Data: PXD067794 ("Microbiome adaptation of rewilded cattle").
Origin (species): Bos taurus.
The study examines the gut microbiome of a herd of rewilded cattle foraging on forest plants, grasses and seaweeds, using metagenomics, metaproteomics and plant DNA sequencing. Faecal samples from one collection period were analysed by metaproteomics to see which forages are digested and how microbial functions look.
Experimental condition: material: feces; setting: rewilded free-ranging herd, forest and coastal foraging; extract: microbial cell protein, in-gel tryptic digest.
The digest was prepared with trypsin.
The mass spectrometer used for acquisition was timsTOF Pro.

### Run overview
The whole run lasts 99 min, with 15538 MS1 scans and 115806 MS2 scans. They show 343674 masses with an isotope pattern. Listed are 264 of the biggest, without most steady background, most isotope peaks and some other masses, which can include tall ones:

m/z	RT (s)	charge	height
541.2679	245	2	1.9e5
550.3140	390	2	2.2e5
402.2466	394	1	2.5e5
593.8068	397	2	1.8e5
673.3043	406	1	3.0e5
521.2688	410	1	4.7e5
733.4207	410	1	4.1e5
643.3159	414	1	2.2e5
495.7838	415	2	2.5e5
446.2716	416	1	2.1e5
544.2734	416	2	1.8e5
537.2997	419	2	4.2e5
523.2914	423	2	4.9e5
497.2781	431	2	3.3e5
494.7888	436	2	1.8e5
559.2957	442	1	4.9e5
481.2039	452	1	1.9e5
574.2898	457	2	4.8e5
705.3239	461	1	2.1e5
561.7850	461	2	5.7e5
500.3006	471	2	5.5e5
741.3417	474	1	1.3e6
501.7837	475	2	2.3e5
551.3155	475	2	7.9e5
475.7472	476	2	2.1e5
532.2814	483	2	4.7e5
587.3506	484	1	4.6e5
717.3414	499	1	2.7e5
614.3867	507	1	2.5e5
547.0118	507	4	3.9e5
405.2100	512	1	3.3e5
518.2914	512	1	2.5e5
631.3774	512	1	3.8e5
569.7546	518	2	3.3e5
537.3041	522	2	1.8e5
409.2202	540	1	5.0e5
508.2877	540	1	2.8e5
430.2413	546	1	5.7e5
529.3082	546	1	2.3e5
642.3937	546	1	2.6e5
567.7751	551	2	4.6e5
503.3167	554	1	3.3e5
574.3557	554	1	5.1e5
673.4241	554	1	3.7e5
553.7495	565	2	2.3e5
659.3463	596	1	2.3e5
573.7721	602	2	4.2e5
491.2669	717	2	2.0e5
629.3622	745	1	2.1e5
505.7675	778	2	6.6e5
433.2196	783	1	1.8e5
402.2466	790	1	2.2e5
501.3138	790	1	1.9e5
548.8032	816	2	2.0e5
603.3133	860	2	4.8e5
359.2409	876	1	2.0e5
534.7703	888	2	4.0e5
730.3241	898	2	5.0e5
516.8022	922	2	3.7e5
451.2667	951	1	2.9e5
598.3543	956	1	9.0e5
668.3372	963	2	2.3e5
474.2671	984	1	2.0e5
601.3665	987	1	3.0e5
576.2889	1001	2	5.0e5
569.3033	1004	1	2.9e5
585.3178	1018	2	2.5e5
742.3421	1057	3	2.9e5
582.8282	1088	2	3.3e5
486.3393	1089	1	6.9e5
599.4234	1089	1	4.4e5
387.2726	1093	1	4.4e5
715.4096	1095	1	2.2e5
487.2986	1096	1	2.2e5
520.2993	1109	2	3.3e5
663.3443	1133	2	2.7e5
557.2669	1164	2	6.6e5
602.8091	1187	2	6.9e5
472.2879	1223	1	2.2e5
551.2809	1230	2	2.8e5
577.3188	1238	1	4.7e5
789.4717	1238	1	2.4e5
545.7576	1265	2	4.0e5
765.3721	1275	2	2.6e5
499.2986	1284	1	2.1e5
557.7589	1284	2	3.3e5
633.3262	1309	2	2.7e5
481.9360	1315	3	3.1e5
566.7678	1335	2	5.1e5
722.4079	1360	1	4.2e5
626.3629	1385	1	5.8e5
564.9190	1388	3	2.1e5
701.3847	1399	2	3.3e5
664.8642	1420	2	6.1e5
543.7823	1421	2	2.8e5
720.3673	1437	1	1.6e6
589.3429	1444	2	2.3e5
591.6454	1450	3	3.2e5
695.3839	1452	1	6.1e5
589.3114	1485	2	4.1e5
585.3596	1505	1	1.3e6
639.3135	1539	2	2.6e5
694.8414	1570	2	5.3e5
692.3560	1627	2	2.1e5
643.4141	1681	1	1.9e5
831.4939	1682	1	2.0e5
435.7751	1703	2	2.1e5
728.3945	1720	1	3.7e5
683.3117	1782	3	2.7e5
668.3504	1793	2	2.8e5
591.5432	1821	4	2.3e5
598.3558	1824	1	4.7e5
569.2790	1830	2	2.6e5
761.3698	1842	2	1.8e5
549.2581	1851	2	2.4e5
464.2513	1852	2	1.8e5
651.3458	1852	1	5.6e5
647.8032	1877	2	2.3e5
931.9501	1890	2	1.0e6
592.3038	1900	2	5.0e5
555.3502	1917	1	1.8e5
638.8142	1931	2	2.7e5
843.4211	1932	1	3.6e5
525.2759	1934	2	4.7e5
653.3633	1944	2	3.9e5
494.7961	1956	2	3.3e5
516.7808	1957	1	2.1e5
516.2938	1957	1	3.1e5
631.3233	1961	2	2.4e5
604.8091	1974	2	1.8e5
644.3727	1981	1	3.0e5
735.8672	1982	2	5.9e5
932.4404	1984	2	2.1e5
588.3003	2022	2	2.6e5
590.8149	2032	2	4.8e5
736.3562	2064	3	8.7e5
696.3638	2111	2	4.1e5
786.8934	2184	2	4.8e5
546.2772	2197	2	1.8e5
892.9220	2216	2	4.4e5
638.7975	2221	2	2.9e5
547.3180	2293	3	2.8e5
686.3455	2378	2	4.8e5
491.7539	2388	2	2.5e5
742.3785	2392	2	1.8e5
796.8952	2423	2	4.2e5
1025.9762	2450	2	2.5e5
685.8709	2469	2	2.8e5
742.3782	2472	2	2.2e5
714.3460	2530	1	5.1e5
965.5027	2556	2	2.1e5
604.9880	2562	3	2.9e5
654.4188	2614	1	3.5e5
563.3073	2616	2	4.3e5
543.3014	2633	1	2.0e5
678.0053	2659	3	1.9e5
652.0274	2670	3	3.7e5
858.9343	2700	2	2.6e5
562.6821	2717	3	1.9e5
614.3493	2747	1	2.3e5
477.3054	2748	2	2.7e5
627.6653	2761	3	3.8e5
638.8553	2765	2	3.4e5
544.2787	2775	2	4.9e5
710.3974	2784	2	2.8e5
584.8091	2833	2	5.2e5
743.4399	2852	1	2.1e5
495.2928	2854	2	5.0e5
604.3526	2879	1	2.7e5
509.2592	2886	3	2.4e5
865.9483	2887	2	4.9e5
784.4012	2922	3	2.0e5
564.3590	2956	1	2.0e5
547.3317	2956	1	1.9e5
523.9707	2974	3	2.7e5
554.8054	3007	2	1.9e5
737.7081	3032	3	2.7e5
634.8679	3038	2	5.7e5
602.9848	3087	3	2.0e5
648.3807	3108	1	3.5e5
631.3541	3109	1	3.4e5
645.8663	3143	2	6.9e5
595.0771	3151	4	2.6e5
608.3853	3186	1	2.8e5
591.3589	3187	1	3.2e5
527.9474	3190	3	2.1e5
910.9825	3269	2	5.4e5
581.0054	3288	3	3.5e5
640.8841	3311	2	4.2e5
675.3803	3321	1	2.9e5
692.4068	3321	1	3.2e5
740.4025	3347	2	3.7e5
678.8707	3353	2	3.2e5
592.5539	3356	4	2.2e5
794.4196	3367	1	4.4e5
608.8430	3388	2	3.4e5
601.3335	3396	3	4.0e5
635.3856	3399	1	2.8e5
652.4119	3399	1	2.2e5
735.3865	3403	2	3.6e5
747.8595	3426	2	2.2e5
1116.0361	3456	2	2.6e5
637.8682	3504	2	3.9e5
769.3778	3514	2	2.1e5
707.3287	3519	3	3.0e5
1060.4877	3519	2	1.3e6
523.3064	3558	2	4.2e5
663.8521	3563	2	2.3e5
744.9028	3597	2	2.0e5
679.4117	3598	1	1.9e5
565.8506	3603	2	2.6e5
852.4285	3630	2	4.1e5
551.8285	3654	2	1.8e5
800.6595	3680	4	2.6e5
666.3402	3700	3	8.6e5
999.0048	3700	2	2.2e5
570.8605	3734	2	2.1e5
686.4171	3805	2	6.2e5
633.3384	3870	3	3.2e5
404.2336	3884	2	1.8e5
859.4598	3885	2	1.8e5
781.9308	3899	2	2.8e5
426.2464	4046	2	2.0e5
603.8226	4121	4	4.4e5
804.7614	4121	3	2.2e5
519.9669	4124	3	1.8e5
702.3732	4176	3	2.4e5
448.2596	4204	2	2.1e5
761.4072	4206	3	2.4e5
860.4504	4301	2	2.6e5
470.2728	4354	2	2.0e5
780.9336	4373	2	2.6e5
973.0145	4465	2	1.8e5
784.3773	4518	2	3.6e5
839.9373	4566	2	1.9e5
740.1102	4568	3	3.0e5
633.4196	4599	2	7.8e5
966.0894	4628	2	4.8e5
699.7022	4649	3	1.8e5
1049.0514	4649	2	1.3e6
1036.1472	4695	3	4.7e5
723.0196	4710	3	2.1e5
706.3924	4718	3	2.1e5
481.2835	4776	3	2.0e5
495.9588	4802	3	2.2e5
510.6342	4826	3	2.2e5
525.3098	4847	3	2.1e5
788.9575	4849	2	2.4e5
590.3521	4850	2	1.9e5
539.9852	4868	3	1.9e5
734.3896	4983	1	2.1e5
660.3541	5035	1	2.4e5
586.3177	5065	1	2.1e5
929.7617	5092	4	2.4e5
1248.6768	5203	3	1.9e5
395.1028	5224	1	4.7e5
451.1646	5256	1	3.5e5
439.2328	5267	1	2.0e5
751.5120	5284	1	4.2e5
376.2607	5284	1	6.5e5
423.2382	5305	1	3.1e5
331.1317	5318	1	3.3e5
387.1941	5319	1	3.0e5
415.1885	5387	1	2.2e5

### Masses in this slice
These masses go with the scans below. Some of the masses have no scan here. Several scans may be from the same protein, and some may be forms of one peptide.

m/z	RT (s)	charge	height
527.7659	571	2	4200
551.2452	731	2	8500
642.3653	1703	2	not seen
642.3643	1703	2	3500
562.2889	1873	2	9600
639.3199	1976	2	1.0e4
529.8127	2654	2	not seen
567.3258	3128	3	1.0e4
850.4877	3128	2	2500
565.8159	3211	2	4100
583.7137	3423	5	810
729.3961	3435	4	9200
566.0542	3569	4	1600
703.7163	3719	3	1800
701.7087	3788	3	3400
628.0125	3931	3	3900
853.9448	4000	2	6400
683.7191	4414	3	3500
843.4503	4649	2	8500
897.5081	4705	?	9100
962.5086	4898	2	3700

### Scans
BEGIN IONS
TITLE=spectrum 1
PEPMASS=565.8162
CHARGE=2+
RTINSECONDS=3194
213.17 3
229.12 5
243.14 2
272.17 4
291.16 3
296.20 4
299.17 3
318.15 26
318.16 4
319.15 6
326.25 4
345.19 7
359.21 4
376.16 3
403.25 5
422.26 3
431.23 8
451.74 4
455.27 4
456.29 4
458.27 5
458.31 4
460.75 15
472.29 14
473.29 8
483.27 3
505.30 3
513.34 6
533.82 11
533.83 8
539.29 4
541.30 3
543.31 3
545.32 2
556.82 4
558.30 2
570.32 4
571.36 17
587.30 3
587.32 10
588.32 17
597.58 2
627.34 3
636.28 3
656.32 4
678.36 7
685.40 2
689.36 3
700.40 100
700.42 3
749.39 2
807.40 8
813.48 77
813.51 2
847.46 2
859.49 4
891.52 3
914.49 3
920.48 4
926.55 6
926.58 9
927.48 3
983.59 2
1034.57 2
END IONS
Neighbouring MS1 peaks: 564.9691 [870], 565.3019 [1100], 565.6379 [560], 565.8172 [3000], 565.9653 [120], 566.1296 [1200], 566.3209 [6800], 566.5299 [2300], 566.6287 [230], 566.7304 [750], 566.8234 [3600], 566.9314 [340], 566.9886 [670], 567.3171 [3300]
Assigned peaks: -
Proposed peptide: unknown

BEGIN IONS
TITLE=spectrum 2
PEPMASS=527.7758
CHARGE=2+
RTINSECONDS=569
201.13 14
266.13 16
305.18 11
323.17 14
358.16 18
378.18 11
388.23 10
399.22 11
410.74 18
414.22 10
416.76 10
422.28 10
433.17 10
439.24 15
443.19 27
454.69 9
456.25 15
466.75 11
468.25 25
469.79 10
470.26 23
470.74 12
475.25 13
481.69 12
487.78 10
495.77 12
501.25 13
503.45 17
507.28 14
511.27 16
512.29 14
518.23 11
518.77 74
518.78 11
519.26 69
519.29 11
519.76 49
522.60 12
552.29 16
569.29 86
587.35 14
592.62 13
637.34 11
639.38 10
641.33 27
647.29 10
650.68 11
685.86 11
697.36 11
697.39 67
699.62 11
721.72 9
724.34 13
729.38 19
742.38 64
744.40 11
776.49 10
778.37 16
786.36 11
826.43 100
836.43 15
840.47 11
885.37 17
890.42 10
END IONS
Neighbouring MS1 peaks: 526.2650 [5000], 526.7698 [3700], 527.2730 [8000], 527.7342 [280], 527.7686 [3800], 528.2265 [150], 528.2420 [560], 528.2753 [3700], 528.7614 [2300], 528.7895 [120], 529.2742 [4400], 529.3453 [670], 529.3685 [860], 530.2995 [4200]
Assigned peaks: b3 358.16, y4 468.25, y8²⁺ 470.26, prec-H2O²⁺ 518.77, prec-NH3²⁺ 519.26, y5 569.29, y6 697.39, y7 826.43, b8-H2O 890.42
Proposed peptide: DLEKTYSAK
Estimated confidence: almost certain
Alternative assignments: none in contention
From: Prelamin-A/C (LMNA, A0AAA9SIS5)

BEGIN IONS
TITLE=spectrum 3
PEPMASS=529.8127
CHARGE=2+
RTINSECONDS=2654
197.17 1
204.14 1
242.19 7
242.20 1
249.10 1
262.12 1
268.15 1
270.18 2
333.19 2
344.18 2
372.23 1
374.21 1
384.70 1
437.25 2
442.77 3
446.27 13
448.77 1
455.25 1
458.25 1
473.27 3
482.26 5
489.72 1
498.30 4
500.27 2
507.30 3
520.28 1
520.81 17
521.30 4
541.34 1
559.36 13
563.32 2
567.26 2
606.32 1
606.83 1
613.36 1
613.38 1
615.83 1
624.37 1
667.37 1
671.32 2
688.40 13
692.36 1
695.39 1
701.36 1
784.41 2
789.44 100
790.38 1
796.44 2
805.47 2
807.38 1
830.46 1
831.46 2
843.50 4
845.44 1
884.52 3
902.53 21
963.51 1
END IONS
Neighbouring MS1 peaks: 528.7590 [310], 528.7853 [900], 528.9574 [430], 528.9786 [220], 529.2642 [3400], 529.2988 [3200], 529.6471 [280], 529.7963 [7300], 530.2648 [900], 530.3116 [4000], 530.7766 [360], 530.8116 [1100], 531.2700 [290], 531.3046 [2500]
Assigned peaks: -
Proposed peptide: no confident match

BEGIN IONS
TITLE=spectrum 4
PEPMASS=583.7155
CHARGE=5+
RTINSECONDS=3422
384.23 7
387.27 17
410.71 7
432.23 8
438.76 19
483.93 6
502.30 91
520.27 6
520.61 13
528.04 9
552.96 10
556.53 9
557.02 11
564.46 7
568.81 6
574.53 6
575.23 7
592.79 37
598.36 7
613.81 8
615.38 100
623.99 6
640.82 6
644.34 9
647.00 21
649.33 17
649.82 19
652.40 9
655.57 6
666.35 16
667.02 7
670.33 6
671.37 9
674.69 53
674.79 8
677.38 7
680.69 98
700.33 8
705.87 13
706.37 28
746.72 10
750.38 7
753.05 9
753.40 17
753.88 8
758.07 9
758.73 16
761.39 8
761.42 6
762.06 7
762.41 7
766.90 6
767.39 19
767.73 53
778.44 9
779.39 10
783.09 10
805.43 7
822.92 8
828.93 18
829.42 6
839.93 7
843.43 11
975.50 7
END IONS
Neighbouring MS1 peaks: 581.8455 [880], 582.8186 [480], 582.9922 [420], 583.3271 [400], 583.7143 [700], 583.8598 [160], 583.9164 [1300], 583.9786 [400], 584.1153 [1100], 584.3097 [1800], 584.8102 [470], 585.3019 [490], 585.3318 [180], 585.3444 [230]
Assigned peaks: internal KPGT 384.23, y3 387.27, y4 502.30, b15³⁺ 552.96, b11²⁺ 592.79, y5-NH3 598.36, y5 615.38, b12-NH3²⁺ 640.82, b18³⁺ 647.00, b12²⁺ 649.33, b12²⁺ iso1 649.82, b19³⁺ 680.69, b13²⁺ 705.87, y6-NH3 761.42, b21³⁺ 767.39, y6 778.44, b14²⁺ 779.39, b15²⁺ 828.93, b23³⁺ 843.43
Proposed peptide: AVDRDVREGADLLM[Oxidation]VKPGTPYLDIVR
Estimated confidence: highly likely
Alternative assignments: none in contention
From: Delta-aminolevulinic acid dehydratase (ALAD, Q58DK5)

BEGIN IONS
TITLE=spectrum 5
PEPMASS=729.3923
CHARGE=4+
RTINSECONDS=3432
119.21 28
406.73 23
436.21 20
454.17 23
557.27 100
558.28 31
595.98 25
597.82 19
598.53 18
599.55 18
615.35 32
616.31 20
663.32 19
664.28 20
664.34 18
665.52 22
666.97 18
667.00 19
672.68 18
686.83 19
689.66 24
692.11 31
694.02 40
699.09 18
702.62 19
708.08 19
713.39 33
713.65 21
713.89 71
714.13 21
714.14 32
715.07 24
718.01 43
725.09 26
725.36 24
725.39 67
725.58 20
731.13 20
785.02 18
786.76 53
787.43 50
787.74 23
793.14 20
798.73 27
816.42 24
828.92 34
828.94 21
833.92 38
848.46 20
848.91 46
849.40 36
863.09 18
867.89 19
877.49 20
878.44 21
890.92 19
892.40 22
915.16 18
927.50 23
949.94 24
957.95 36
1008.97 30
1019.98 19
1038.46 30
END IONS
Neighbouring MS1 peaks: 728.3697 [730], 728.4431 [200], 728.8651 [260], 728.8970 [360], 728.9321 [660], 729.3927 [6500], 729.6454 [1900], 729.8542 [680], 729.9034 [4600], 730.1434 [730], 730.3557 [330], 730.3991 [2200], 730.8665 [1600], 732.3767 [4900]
Assigned peaks: b7²⁺ 406.73, b5 557.27, prec-CH4SO⁴⁺ 713.39, prec-CH4SO⁴⁺ iso1 713.65, y21³⁺ 786.76, b15²⁺ 828.92
Proposed peptide: AVDRDVREGADLLM[Oxidation]VKPGTPYLDIVR
Estimated confidence: about even
Alternative assignments: none in contention
From: Delta-aminolevulinic acid dehydratase (ALAD, Q58DK5), if the peptide is right

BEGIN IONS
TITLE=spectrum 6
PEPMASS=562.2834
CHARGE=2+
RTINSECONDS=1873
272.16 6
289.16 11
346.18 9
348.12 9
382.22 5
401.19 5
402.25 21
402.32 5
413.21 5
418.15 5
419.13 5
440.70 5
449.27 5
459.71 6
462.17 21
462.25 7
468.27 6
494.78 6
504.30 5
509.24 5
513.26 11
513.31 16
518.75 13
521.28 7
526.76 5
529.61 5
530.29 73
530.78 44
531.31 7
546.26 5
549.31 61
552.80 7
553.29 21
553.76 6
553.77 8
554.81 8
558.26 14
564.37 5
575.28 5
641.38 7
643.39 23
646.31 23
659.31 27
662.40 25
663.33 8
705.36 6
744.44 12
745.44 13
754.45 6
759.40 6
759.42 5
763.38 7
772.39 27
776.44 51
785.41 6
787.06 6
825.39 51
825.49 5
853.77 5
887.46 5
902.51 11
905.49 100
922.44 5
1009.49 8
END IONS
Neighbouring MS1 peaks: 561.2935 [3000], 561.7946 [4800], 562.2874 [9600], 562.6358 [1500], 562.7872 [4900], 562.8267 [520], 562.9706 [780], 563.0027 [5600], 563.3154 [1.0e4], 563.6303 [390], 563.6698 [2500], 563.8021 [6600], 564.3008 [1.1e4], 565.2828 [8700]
Assigned peaks: y2 289.16, b3 348.12, y3 402.25, b4 462.17, y8²⁺ 526.76, y4 549.31, prec-NH3²⁺ 553.77, y5 662.40, y6-NH3 759.42, y6 776.44, y7-H2O 887.46, y7 905.49
Proposed peptide: AM[Oxidation]ENLFINR
Estimated confidence: almost certain
Alternative assignments: none in contention
From: Polyunsaturated fatty acid 5-lipoxygenase (ALOX5, F1MQ78)

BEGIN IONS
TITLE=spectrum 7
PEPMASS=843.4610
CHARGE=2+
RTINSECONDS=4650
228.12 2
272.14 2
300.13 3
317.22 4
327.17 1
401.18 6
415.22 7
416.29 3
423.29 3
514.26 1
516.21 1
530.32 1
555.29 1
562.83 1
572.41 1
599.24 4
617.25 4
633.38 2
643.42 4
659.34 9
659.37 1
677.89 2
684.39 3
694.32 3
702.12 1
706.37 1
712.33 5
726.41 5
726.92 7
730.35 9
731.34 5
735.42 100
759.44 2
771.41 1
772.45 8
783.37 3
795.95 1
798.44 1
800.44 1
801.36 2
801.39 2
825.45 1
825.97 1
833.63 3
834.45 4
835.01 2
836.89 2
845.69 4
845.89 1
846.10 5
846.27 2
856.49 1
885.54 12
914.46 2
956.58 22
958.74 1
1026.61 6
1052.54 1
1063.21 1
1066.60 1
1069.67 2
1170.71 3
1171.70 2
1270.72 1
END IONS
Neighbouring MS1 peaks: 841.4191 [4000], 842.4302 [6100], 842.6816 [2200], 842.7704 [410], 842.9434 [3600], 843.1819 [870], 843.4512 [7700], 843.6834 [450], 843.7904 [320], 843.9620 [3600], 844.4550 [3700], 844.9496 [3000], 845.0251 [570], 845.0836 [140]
Assigned peaks: internal PW[Oxidation]-CO 272.14, internal PW[Oxidation] 300.13, y3 317.22, internal PW[Oxidation]T 401.18, y4 416.29, internal PW[Oxidation]TL 514.26, b4 516.21, b5-H2O 599.24, b5 617.25, y6 643.42, y12-H2O²⁺ 677.89, b6-H2O 712.33, y13-H2O²⁺ 726.41, y13-NH3²⁺ 726.92, b6 730.35, y13²⁺ 735.42, y7 772.45, b7-H2O 783.37, b7 801.39, prec-H2O²⁺ 834.45, y8 885.54, b8 914.46, y9 956.58, y10 1069.67, y11 1170.71
Proposed peptide: SEPW[Oxidation]TLALENIVGIK
Estimated confidence: more likely than not
Alternative assignments: SEP[Oxidation]WTLALENIVGIK - less likely
Same sequence; the site is what is uncertain.
From: Angiotensin-converting enzyme 2 (ACE2, Q58DD0), if the peptide is right

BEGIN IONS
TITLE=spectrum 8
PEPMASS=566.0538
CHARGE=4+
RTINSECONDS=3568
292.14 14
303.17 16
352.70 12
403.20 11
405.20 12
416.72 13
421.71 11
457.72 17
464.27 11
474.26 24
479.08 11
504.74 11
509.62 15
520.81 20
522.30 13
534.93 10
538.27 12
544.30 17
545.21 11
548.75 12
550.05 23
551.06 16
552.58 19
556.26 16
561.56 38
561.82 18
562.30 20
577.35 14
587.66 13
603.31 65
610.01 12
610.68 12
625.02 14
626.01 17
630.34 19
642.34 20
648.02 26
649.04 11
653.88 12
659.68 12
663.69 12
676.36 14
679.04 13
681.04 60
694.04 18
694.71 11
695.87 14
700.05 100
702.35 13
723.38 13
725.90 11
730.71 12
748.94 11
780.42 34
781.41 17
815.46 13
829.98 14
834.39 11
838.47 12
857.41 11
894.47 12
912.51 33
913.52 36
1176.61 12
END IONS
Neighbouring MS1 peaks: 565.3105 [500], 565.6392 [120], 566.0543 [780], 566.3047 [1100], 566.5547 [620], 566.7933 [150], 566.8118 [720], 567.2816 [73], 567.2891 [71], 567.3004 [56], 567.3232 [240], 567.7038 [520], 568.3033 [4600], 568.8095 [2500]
Assigned peaks: b7²⁺ 416.72, y4 474.26, y9²⁺ 520.81, prec-CH4SO⁴⁺ 550.05, prec-H2O⁴⁺ 561.56, y10²⁺ 577.35, y5 603.31, y15³⁺ 610.01, y11-NH3²⁺ 642.34, y16³⁺ 648.02, y17³⁺ 681.04, y18³⁺ 700.05, b13²⁺ 780.42, y7 815.46, b15²⁺ 894.47, y8 912.51, y8 iso1 913.52
Proposed peptide: YGVNRLEEM[Oxidation]LKPLVEEGLR
Estimated confidence: almost certain
Alternative assignments: none in contention
From: Delta-aminolevulinic acid dehydratase (ALAD, Q58DK5)

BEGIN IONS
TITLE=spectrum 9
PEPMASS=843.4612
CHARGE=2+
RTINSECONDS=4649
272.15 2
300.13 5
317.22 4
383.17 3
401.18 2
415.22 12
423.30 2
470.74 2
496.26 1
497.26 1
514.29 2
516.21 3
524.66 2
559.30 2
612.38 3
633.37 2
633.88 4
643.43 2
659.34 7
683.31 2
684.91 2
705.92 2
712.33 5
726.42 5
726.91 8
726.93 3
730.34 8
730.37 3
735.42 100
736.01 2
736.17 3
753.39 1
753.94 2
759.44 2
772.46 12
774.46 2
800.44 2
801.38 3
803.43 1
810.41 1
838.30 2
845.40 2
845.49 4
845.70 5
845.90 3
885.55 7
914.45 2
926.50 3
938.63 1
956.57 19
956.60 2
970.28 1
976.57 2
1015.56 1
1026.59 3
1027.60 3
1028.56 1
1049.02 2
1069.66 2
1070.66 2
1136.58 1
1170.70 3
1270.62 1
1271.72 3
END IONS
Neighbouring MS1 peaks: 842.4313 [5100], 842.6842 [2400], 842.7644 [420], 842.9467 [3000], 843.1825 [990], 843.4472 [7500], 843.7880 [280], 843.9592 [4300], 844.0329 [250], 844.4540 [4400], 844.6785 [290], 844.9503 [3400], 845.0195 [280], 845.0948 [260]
Assigned peaks: internal PW[Oxidation] 300.13, y3 317.22, internal PW[Oxidation]T 401.18, b4 516.21, b6-H2O 712.33, y13-H2O²⁺ 726.42, y13-NH3²⁺ 726.91, b6 730.34, y13²⁺ 735.42, y7 772.46, b7 801.38, y8 885.55, b8 914.45, y9 956.57, y10 1069.66, y11 1170.70, b11 1270.62
Proposed peptide: SEPW[Oxidation]TLALENIVGIK
Estimated confidence: more likely than not
Alternative assignments: SEP[Oxidation]WTLALENIVGIK - less likely
Same sequence; the site is what is uncertain.
From: Angiotensin-converting enzyme 2 (ACE2, Q58DD0), if the peptide is right

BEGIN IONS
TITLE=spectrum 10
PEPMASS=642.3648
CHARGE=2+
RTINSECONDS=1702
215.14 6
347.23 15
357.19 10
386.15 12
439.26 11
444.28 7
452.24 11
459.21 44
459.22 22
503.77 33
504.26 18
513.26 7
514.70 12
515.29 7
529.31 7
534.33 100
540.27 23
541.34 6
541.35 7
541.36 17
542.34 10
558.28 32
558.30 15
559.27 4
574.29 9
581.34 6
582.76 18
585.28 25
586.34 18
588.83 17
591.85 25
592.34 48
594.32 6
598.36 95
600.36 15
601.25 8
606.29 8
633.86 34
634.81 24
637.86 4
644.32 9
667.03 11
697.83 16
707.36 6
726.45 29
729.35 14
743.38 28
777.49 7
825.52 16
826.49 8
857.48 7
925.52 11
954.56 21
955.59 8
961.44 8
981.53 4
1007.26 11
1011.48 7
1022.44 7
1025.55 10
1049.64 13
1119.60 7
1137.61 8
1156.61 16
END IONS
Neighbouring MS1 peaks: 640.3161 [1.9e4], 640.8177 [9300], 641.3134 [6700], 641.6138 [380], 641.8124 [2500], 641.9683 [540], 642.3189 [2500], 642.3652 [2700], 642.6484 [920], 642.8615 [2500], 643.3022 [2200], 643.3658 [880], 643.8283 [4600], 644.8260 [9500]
Assigned peaks: y3 347.23, y4 444.28, b4 459.21, b10-H2O²⁺ 503.77, b10-NH3²⁺ 504.26, y10²⁺ 534.33, b5-H2O 540.27, y5 541.34, b5 558.28, y11²⁺ 591.85, y6 598.36, prec-NH3²⁺ 633.86, y7 726.45, b7 743.38, y8 825.52, y9 954.56, y10-H2O 1049.64, b11-H2O 1119.60, b11 1137.61
Proposed peptide: TDLEVKGPPSIK
Estimated confidence: almost certain
Alternative assignments: none in contention
From: Basigin (BSG, A0AAA9SSZ2)

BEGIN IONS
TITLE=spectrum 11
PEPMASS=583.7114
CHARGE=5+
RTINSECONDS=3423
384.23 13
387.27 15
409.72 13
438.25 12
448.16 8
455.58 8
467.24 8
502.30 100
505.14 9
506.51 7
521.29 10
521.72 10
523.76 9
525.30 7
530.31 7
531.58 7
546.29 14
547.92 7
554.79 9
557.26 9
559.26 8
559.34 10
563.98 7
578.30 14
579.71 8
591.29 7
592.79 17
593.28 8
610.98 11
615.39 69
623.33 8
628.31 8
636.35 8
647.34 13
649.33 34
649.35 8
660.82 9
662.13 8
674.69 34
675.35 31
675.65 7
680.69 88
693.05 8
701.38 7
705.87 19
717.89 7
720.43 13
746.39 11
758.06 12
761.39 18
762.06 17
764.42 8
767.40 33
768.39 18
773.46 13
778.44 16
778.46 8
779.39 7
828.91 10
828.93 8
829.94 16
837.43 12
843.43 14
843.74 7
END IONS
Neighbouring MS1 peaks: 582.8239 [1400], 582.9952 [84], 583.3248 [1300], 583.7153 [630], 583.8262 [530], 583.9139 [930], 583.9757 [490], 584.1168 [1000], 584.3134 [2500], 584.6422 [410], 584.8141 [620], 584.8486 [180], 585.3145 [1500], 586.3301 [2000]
The same precursor as scan 4 and at about the same time. Recurring here: that scan's b15²⁺, b19³⁺, b21³⁺, b23³⁺, y3, y4, y5 and y6.
Assigned peaks: internal KPGT 384.23, y3 387.27, y7²⁺ 438.25, y4 502.30, b5 557.26, b11²⁺ 592.79, y5 615.39, b12²⁺ 649.33, b19³⁺ 680.69, b13²⁺ 705.87, b21³⁺ 767.40, y6 778.44, b14²⁺ 779.39, b15²⁺ 828.93, b23³⁺ 843.43
Proposed peptide: AVDRDVREGADLLM[Oxidation]VKPGTPYLDIVR
Estimated confidence: highly likely
Alternative assignments: none in contention
From: Delta-aminolevulinic acid dehydratase (ALAD, Q58DK5)

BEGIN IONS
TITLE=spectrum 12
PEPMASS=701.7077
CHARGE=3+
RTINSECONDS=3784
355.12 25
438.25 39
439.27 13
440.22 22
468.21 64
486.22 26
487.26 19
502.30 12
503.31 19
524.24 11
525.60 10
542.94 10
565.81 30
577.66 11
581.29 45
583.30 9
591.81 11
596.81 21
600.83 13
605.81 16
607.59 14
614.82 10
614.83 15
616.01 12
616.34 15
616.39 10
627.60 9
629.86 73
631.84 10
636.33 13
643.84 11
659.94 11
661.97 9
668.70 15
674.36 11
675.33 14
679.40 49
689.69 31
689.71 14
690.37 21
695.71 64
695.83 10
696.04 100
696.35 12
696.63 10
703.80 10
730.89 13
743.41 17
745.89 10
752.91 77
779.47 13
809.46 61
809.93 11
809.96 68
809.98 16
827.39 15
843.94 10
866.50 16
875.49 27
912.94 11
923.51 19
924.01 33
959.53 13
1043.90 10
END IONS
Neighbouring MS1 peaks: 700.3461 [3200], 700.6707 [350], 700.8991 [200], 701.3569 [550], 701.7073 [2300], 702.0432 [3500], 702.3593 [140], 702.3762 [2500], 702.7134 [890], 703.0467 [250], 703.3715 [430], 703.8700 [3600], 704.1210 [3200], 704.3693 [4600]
Assigned peaks: b4-H2O 355.12, y7²⁺ 438.25, b5-H2O 468.21, b5 486.22, b9²⁺ 487.26, y4 502.30, y10²⁺ 565.81, b6-H2O 581.29, b12-H2O²⁺ 605.81, b12²⁺ 614.82, y16³⁺ 616.01, y11²⁺ 629.86, y12²⁺ 679.40, prec-H2O³⁺ 695.71, prec-NH3³⁺ 696.04, y13²⁺ 752.91, y14²⁺ 809.46, y14²⁺ iso1 809.96, b8-H2O 827.39, y7 875.49, y16²⁺ 923.51, y16²⁺ iso1 924.01, y8-NH3 959.53
Proposed peptide: EGADLLM[Oxidation]VKPGTPYLDIVR
Estimated confidence: highly likely
Alternative assignments: none in contention
From: Delta-aminolevulinic acid dehydratase (ALAD, Q58DK5)

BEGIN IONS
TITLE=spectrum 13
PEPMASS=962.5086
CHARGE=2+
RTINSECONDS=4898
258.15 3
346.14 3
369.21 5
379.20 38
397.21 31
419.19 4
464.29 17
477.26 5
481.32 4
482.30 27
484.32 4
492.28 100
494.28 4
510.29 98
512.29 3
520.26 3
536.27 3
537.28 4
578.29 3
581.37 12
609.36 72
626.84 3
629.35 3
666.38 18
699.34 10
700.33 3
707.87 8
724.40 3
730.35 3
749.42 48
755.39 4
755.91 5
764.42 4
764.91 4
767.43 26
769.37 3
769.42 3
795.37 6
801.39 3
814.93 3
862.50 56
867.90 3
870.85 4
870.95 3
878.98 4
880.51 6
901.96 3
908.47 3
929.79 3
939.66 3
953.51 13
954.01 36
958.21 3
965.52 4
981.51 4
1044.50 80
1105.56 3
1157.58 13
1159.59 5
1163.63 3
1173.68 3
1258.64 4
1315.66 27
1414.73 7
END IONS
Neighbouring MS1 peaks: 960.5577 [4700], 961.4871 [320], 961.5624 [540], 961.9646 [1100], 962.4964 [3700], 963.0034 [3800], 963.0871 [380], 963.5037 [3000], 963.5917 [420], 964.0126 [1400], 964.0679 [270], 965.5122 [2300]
Assigned peaks: y2-H2O 258.15, a4 369.21, b4-H2O 379.20, b4 397.21, a5 482.30, b5-H2O 492.28, b5 510.29, y4 536.27, a6 581.37, b6 609.36, b7 666.38, y5 699.34, y12²⁺ 707.87, b8-H2O 749.42, y13-NH3²⁺ 755.91, y13²⁺ 764.42, b8 767.43, y14²⁺ 814.93, b9-H2O 862.50, b9 880.51, prec-H2O²⁺ 953.51, prec-NH3²⁺ 954.01, y8 1044.50, y9 1157.58, y10 1258.64, y11 1315.66, y12 1414.73
Proposed peptide: [Gln->pyro-Glu]-QALTIVGTLPFTYM[Oxidation]LEK
Estimated confidence: almost certain
Alternative assignments: none in contention
From: Angiotensin-converting enzyme 2 (ACE2, Q58DD0)

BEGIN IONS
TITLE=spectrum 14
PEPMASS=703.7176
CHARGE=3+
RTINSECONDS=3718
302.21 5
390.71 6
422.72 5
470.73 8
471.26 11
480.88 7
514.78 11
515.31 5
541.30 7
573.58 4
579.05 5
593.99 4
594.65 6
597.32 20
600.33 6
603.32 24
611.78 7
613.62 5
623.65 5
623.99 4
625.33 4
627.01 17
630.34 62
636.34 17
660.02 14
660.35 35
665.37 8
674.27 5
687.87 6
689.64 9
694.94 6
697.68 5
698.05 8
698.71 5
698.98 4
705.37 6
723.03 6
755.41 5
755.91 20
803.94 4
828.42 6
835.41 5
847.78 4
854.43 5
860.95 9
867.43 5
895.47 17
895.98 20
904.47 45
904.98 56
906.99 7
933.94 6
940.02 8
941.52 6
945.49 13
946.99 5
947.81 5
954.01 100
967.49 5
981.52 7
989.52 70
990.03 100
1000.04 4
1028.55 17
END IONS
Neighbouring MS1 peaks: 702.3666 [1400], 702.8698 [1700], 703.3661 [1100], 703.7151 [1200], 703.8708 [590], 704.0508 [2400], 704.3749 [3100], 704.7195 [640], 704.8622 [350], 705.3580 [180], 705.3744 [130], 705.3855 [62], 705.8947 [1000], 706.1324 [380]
Assigned peaks: b7²⁺ 471.26, b8²⁺ 514.78, y10²⁺ 541.30, y6 600.33, b5 665.37, prec-NH3³⁺ 698.05, b12²⁺ 755.41, b13²⁺ 803.94, b6 828.42, b14²⁺ 860.95, b15-H2O²⁺ 895.47, b15-NH3²⁺ 895.98, b15²⁺ 904.47, b15²⁺ iso1 904.98, b7 941.52, b16-NH3²⁺ 945.49, b16²⁺ 954.01, b17²⁺ 989.52, b17²⁺ iso1 990.03, b8 1028.55
Proposed peptide: KLPYYYLSPDRIPNSVAI
Estimated confidence: almost certain
Alternative assignments: none in contention
From: Polyunsaturated fatty acid 5-lipoxygenase (ALOX5, F1MQ78)

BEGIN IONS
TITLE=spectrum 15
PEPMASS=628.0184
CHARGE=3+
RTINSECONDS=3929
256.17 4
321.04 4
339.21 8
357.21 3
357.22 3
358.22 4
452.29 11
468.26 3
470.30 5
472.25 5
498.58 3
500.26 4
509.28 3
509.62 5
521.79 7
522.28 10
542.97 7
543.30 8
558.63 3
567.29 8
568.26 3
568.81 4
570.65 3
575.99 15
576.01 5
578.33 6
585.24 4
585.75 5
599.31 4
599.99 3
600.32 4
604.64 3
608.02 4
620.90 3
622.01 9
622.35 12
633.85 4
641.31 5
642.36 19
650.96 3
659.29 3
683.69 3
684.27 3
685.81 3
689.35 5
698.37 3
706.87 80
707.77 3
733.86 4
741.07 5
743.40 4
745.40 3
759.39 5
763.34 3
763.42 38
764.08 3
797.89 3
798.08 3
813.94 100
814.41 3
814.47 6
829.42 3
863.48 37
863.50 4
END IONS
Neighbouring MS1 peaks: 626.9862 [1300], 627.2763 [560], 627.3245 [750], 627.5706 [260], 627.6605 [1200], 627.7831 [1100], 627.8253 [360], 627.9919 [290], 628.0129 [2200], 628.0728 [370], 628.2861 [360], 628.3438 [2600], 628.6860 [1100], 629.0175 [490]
Assigned peaks: b4-H2O 339.21, b4 357.21, b5-H2O 452.29, b5 470.30, y8²⁺ 472.25, y9²⁺ 521.79, y14³⁺ 542.97, y14³⁺ iso1 543.30, y15³⁺ 575.99, y10²⁺ 578.33, y5 600.32, prec-H2O³⁺ 622.01, prec-NH3³⁺ 622.35, y11-NH3²⁺ 633.85, y11²⁺ 642.36, y12-NH3²⁺ 698.37, y12²⁺ 706.87, y13²⁺ 763.42, y14²⁺ 813.94, y15²⁺ 863.48
Proposed peptide: GVVTIEQIVETLPDRGR
Estimated confidence: almost certain
Alternative assignments: none in contention
From: Polyunsaturated fatty acid 5-lipoxygenase (ALOX5, F1MQ78)

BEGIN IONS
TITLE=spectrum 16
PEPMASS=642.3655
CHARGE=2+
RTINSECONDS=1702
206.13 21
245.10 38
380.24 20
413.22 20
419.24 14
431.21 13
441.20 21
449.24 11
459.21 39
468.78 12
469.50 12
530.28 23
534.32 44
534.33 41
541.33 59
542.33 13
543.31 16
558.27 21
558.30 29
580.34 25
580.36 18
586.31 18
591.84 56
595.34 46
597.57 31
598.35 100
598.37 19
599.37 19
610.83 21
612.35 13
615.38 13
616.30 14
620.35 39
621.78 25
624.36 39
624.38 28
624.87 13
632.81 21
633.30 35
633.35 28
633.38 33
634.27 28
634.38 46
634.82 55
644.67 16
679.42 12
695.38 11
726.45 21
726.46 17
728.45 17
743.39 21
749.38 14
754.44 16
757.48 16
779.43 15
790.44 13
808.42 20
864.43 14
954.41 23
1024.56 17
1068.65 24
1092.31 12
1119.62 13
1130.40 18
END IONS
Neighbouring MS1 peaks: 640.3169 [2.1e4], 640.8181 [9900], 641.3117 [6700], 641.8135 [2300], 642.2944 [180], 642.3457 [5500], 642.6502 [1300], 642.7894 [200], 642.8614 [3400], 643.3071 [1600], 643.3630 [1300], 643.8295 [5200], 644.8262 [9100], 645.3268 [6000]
The same precursor as scan 10 and at about the same time. Recurring here: scan 10's b4, b5, b7, y5, y6, y7, y10²⁺ and y11²⁺.
Assigned peaks: a4 431.21, b4-H2O 441.20, b4 459.21, y9-H2O²⁺ 468.78, a5 530.28, y10²⁺ 534.32, y5 541.33, b5 558.27, y6-H2O 580.34, y11²⁺ 591.84, y6 598.35, prec-H2O²⁺ 633.35, y7 726.45, b7 743.39
Proposed peptide: TDLEVKGPPSIK
Estimated confidence: almost certain
Alternative assignments: none in contention
From: Basigin (BSG, A0AAA9SSZ2)

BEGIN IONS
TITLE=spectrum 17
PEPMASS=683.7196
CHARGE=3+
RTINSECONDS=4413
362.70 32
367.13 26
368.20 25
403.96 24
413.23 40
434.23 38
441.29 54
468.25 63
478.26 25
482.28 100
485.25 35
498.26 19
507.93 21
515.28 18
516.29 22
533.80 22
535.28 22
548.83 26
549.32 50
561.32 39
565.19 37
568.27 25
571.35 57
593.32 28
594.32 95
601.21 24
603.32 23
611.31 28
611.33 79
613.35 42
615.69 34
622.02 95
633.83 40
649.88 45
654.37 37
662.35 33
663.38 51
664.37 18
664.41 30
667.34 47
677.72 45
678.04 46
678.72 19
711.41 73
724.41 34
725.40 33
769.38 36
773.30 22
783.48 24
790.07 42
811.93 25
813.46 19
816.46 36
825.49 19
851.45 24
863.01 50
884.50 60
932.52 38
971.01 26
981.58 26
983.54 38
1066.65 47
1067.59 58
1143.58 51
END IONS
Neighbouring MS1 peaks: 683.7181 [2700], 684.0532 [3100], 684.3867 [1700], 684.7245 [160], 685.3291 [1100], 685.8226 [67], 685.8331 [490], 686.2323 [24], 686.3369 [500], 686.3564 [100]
Assigned peaks: y6²⁺ 362.70, y7²⁺ 413.23, b8-NH3²⁺ 434.23, y8-H2O²⁺ 468.25, y4 482.28, y9²⁺ 533.80, b10²⁺ 548.83, y5-H2O 593.32, y5 611.33, b12-H2O²⁺ 654.37, b12²⁺ 663.38, prec-H2O³⁺ 677.72, prec-NH3³⁺ 678.04, b13-NH3²⁺ 711.41, y6 724.41, y17²⁺ 981.58, b9 983.54
Proposed peptide: SVQDIKNVVLQTLEGHLR
Estimated confidence: highly likely
Alternative assignments: none in contention
From: Flotillin-2 (FLOT2, A6QLR4)

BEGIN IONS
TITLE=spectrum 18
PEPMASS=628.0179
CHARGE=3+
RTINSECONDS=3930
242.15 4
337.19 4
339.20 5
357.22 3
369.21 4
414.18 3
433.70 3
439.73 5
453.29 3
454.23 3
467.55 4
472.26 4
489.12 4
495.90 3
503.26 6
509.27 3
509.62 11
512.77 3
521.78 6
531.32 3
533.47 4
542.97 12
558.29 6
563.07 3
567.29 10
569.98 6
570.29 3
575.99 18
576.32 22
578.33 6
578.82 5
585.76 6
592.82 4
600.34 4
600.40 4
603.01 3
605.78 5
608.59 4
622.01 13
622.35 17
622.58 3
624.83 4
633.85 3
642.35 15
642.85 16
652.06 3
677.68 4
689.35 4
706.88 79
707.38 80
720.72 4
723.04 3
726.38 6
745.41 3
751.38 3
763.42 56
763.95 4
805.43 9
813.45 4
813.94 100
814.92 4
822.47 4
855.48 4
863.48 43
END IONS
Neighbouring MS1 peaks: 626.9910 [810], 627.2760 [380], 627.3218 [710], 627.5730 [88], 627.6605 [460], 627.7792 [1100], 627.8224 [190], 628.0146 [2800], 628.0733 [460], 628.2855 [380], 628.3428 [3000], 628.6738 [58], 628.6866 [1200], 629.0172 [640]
Same precursor as scan 15 and at about the same time. The peaks in common include scan 15's y10²⁺, y11²⁺, y12²⁺, y13²⁺, y14²⁺, y14³⁺, y15²⁺ and y15³⁺.
Assigned peaks: b4-H2O 339.20, b4 357.22, y8²⁺ 472.26, y4 503.26, y9-H2O²⁺ 512.77, y9²⁺ 521.78, y14³⁺ 542.97, y15³⁺ 575.99, y15³⁺ iso1 576.32, y10²⁺ 578.33, prec-H2O³⁺ 622.01, prec-NH3³⁺ 622.35, y11-NH3²⁺ 633.85, y11²⁺ 642.35, y11²⁺ iso1 642.85, y12²⁺ 706.88, y12²⁺ iso1 707.38, y13²⁺ 763.42, y14-NH3²⁺ 805.43, y14²⁺ 813.94, b8-H2O 822.47, y15²⁺ 863.48
Proposed peptide: GVVTIEQIVETLPDRGR
Estimated confidence: almost certain
Alternative assignments: none in contention
From: Polyunsaturated fatty acid 5-lipoxygenase (ALOX5, F1MQ78)

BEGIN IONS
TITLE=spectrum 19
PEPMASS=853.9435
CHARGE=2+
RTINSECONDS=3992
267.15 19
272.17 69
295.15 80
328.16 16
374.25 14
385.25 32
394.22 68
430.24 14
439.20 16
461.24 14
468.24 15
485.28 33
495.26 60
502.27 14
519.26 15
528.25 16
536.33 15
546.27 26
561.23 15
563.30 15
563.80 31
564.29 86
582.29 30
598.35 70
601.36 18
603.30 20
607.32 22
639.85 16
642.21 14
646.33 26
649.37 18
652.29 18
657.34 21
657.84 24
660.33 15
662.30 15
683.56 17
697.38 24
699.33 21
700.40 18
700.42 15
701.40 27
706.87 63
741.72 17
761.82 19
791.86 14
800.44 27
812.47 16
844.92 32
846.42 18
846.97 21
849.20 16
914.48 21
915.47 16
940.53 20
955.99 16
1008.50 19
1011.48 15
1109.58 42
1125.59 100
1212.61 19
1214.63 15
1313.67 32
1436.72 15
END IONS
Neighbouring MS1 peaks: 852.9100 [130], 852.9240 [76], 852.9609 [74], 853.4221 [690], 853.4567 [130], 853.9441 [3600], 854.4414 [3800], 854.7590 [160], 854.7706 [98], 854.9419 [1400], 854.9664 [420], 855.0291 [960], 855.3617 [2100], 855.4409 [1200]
Assigned peaks: a2 267.15, y2 272.17, b2 295.15, y3 385.25, b3 394.22, b4 495.26, y10²⁺ 563.30, b5-H2O 564.29, b5 582.29, y12²⁺ 657.34, y12²⁺ iso1 657.84, y6 700.40, y13²⁺ 706.87, y8 914.48, y10 1125.59, y11 1212.61, y12 1313.67
Proposed peptide: FFVTSPNN[Deamidated]VSDIIPR
Estimated confidence: more likely than not
Alternative assignments: FFVTSPN[Deamidated]NVSDIIPR - less likely
Same sequence; the site is what is uncertain.
From: Angiotensin-converting enzyme 2 (ACE2, Q58DD0), if the peptide is right

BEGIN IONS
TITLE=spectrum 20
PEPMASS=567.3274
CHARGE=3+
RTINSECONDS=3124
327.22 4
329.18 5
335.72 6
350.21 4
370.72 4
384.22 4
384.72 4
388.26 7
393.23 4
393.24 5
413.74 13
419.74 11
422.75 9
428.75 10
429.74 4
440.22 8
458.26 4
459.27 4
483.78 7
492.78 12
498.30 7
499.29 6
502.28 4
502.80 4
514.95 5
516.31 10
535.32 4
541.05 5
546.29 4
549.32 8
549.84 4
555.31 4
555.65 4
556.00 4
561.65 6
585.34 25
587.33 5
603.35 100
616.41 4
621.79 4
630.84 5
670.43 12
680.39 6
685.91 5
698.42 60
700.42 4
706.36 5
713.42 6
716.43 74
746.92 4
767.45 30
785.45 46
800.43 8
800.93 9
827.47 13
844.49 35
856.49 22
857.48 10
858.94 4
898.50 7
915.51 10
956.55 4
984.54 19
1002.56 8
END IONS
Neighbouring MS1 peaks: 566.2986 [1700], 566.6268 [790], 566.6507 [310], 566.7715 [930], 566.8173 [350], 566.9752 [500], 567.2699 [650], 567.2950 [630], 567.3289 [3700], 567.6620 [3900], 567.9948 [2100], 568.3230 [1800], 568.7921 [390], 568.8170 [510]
Assigned peaks: internal QLS 329.18, b7-H2O²⁺ 384.22, y3 388.26, b7²⁺ 393.23, y7-H2O²⁺ 413.74, b8-H2O²⁺ 419.74, y7²⁺ 422.75, b8²⁺ 428.75, y8²⁺ 458.26, b9-H2O²⁺ 483.78, b9²⁺ 492.78, b4 498.30, y4-NH3 499.29, y4 516.31, b10²⁺ 549.32, prec-NH3³⁺ 561.65, b5 585.34, y5 603.35, a6 670.43, b6 698.42, b13²⁺ 713.42, y6 716.43, b7-H2O 767.45, b7 785.45, y7-NH3 827.47, y7 844.49, b8 856.49, y8-NH3 898.50, y8 915.51, a9 956.55, b9 984.54, y9 1002.56
Proposed peptide: IRIDSLSAQLSQLQK
Estimated confidence: almost certain
Alternative assignments: none in contention
From: Prelamin-A/C (LMNA, A0AAA9SIS5)

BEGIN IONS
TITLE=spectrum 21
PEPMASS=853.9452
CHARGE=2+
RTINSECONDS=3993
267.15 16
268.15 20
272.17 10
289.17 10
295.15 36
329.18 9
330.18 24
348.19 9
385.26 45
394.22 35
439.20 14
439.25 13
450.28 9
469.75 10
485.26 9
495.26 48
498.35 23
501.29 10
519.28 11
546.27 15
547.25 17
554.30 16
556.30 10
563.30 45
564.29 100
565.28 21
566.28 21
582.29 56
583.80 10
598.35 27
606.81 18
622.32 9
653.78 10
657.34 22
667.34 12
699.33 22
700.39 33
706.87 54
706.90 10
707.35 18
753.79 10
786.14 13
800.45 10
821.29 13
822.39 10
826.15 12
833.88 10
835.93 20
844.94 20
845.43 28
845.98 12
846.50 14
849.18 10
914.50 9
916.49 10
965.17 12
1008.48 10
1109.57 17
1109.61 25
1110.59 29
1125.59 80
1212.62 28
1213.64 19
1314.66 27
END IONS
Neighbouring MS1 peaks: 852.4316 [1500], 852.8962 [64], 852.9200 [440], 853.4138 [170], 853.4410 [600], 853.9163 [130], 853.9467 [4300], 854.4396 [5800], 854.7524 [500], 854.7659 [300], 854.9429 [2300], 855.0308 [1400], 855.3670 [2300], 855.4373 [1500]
Assigned peaks: a2 267.15, y2 272.17, b2 295.15, internal FVT 348.19, y3 385.26, b3 394.22, internal DIIP 439.25, b4 495.26, y10-H2O²⁺ 554.30, y10²⁺ 563.30, b5-H2O 564.29, b5 582.29, y11²⁺ 606.81, y12²⁺ 657.34, y6 700.39, y13²⁺ 706.87, prec-H2O²⁺ 844.94, prec-NH3²⁺ 845.43, y8 914.50, y10 1125.59, y11 1212.62
Proposed peptide: FFVTSPNN[Deamidated]VSDIIPR
Estimated confidence: more likely than not
Alternative assignments: FFVTSPN[Deamidated]NVSDIIPR - less likely
Same sequence; the site is what is uncertain.
From: Angiotensin-converting enzyme 2 (ACE2, Q58DD0), if the peptide is right

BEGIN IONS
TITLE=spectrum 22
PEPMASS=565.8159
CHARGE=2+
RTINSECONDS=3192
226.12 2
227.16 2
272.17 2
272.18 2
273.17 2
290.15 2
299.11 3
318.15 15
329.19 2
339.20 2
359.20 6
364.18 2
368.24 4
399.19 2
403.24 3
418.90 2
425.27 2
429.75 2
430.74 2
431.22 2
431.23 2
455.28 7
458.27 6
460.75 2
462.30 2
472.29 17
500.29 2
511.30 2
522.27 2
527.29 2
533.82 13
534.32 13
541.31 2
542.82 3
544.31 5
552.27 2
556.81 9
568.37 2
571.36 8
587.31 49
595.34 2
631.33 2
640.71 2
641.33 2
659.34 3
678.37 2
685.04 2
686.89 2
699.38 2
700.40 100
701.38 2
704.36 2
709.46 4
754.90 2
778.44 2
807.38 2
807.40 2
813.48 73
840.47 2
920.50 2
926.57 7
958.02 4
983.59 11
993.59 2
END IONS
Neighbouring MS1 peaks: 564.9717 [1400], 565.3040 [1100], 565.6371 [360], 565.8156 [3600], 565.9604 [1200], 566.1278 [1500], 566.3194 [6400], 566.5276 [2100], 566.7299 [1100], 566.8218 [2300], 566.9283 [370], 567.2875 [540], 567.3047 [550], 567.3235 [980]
Assigned peaks: a3 290.15, b3 318.15, b4 431.23, y4 472.29, prec-CH4SO²⁺ 533.82, prec-CH4SO²⁺ iso1 534.32, b5 544.31, prec-H2O²⁺ 556.81, y5 587.31, b6-H2O 641.33, b6 659.34, y6 700.40, y7 813.48, y9 983.59
Proposed peptide: M[Oxidation]AVLLDALP[Oxidation]R
Estimated confidence: less likely
Alternative assignments: none in contention

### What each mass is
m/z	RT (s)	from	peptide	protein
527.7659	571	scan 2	DLEKTYSAK	LMNA
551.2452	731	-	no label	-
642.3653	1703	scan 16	TDLEVKGPPSIK	BSG
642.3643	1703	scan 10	TDLEVKGPPSIK	BSG
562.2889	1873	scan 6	AM[Oxidation]ENLFINR	ALOX5
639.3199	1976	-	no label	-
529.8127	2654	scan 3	no label	-
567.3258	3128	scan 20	IRIDSLSAQLSQLQK	LMNA
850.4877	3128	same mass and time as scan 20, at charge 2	IRIDSLSAQLSQLQK	LMNA
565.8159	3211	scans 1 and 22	M[Oxidation]AVLLDALP[Oxidation]R (only a guess)	-
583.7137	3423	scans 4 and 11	AVDRDVREGADLLM[Oxidation]VKPGTPYLDIVR	ALAD
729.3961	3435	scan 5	AVDRDVREGADLLM[Oxidation]VKPGTPYLDIVR (uncertain)	ALAD, if the peptide is right
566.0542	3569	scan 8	YGVNRLEEM[Oxidation]LKPLVEEGLR	ALAD
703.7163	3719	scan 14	KLPYYYLSPDRIPNSVAI	ALOX5
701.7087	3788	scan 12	EGADLLM[Oxidation]VKPGTPYLDIVR	ALAD
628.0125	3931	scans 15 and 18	GVVTIEQIVETLPDRGR	ALOX5
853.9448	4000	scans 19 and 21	FFVTSPNN[Deamidated]VSDIIPR (uncertain)	ACE2, if the peptide is right
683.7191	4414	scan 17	SVQDIKNVVLQTLEGHLR	FLOT2
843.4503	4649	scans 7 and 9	SEPW[Oxidation]TLALENIVGIK (uncertain)	ACE2, if the peptide is right
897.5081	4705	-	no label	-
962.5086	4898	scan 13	[Gln->pyro-Glu]-QALTIVGTLPFTYM[Oxidation]LEK	ACE2

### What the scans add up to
- Scans 2 and 20: 2 peptides of Prelamin-A/C (LMNA, A0AAA9SIS5). These scans cover residues 262-270 and 297-311 of its 716 residues.
- Scans 4, 8, 11 and 12: 3 peptides of Delta-aminolevulinic acid dehydratase (ALAD, Q58DK5). These scans cover residues 56-74 and 237-262 of its 329 residues. Scan 5 may belong here too.
- Scans 6, 14, 15 and 18: 3 peptides of Polyunsaturated fatty acid 5-lipoxygenase (ALOX5, F1MQ78). These scans cover residues 185-193, 581-597 and 657-674 of its 674 residues.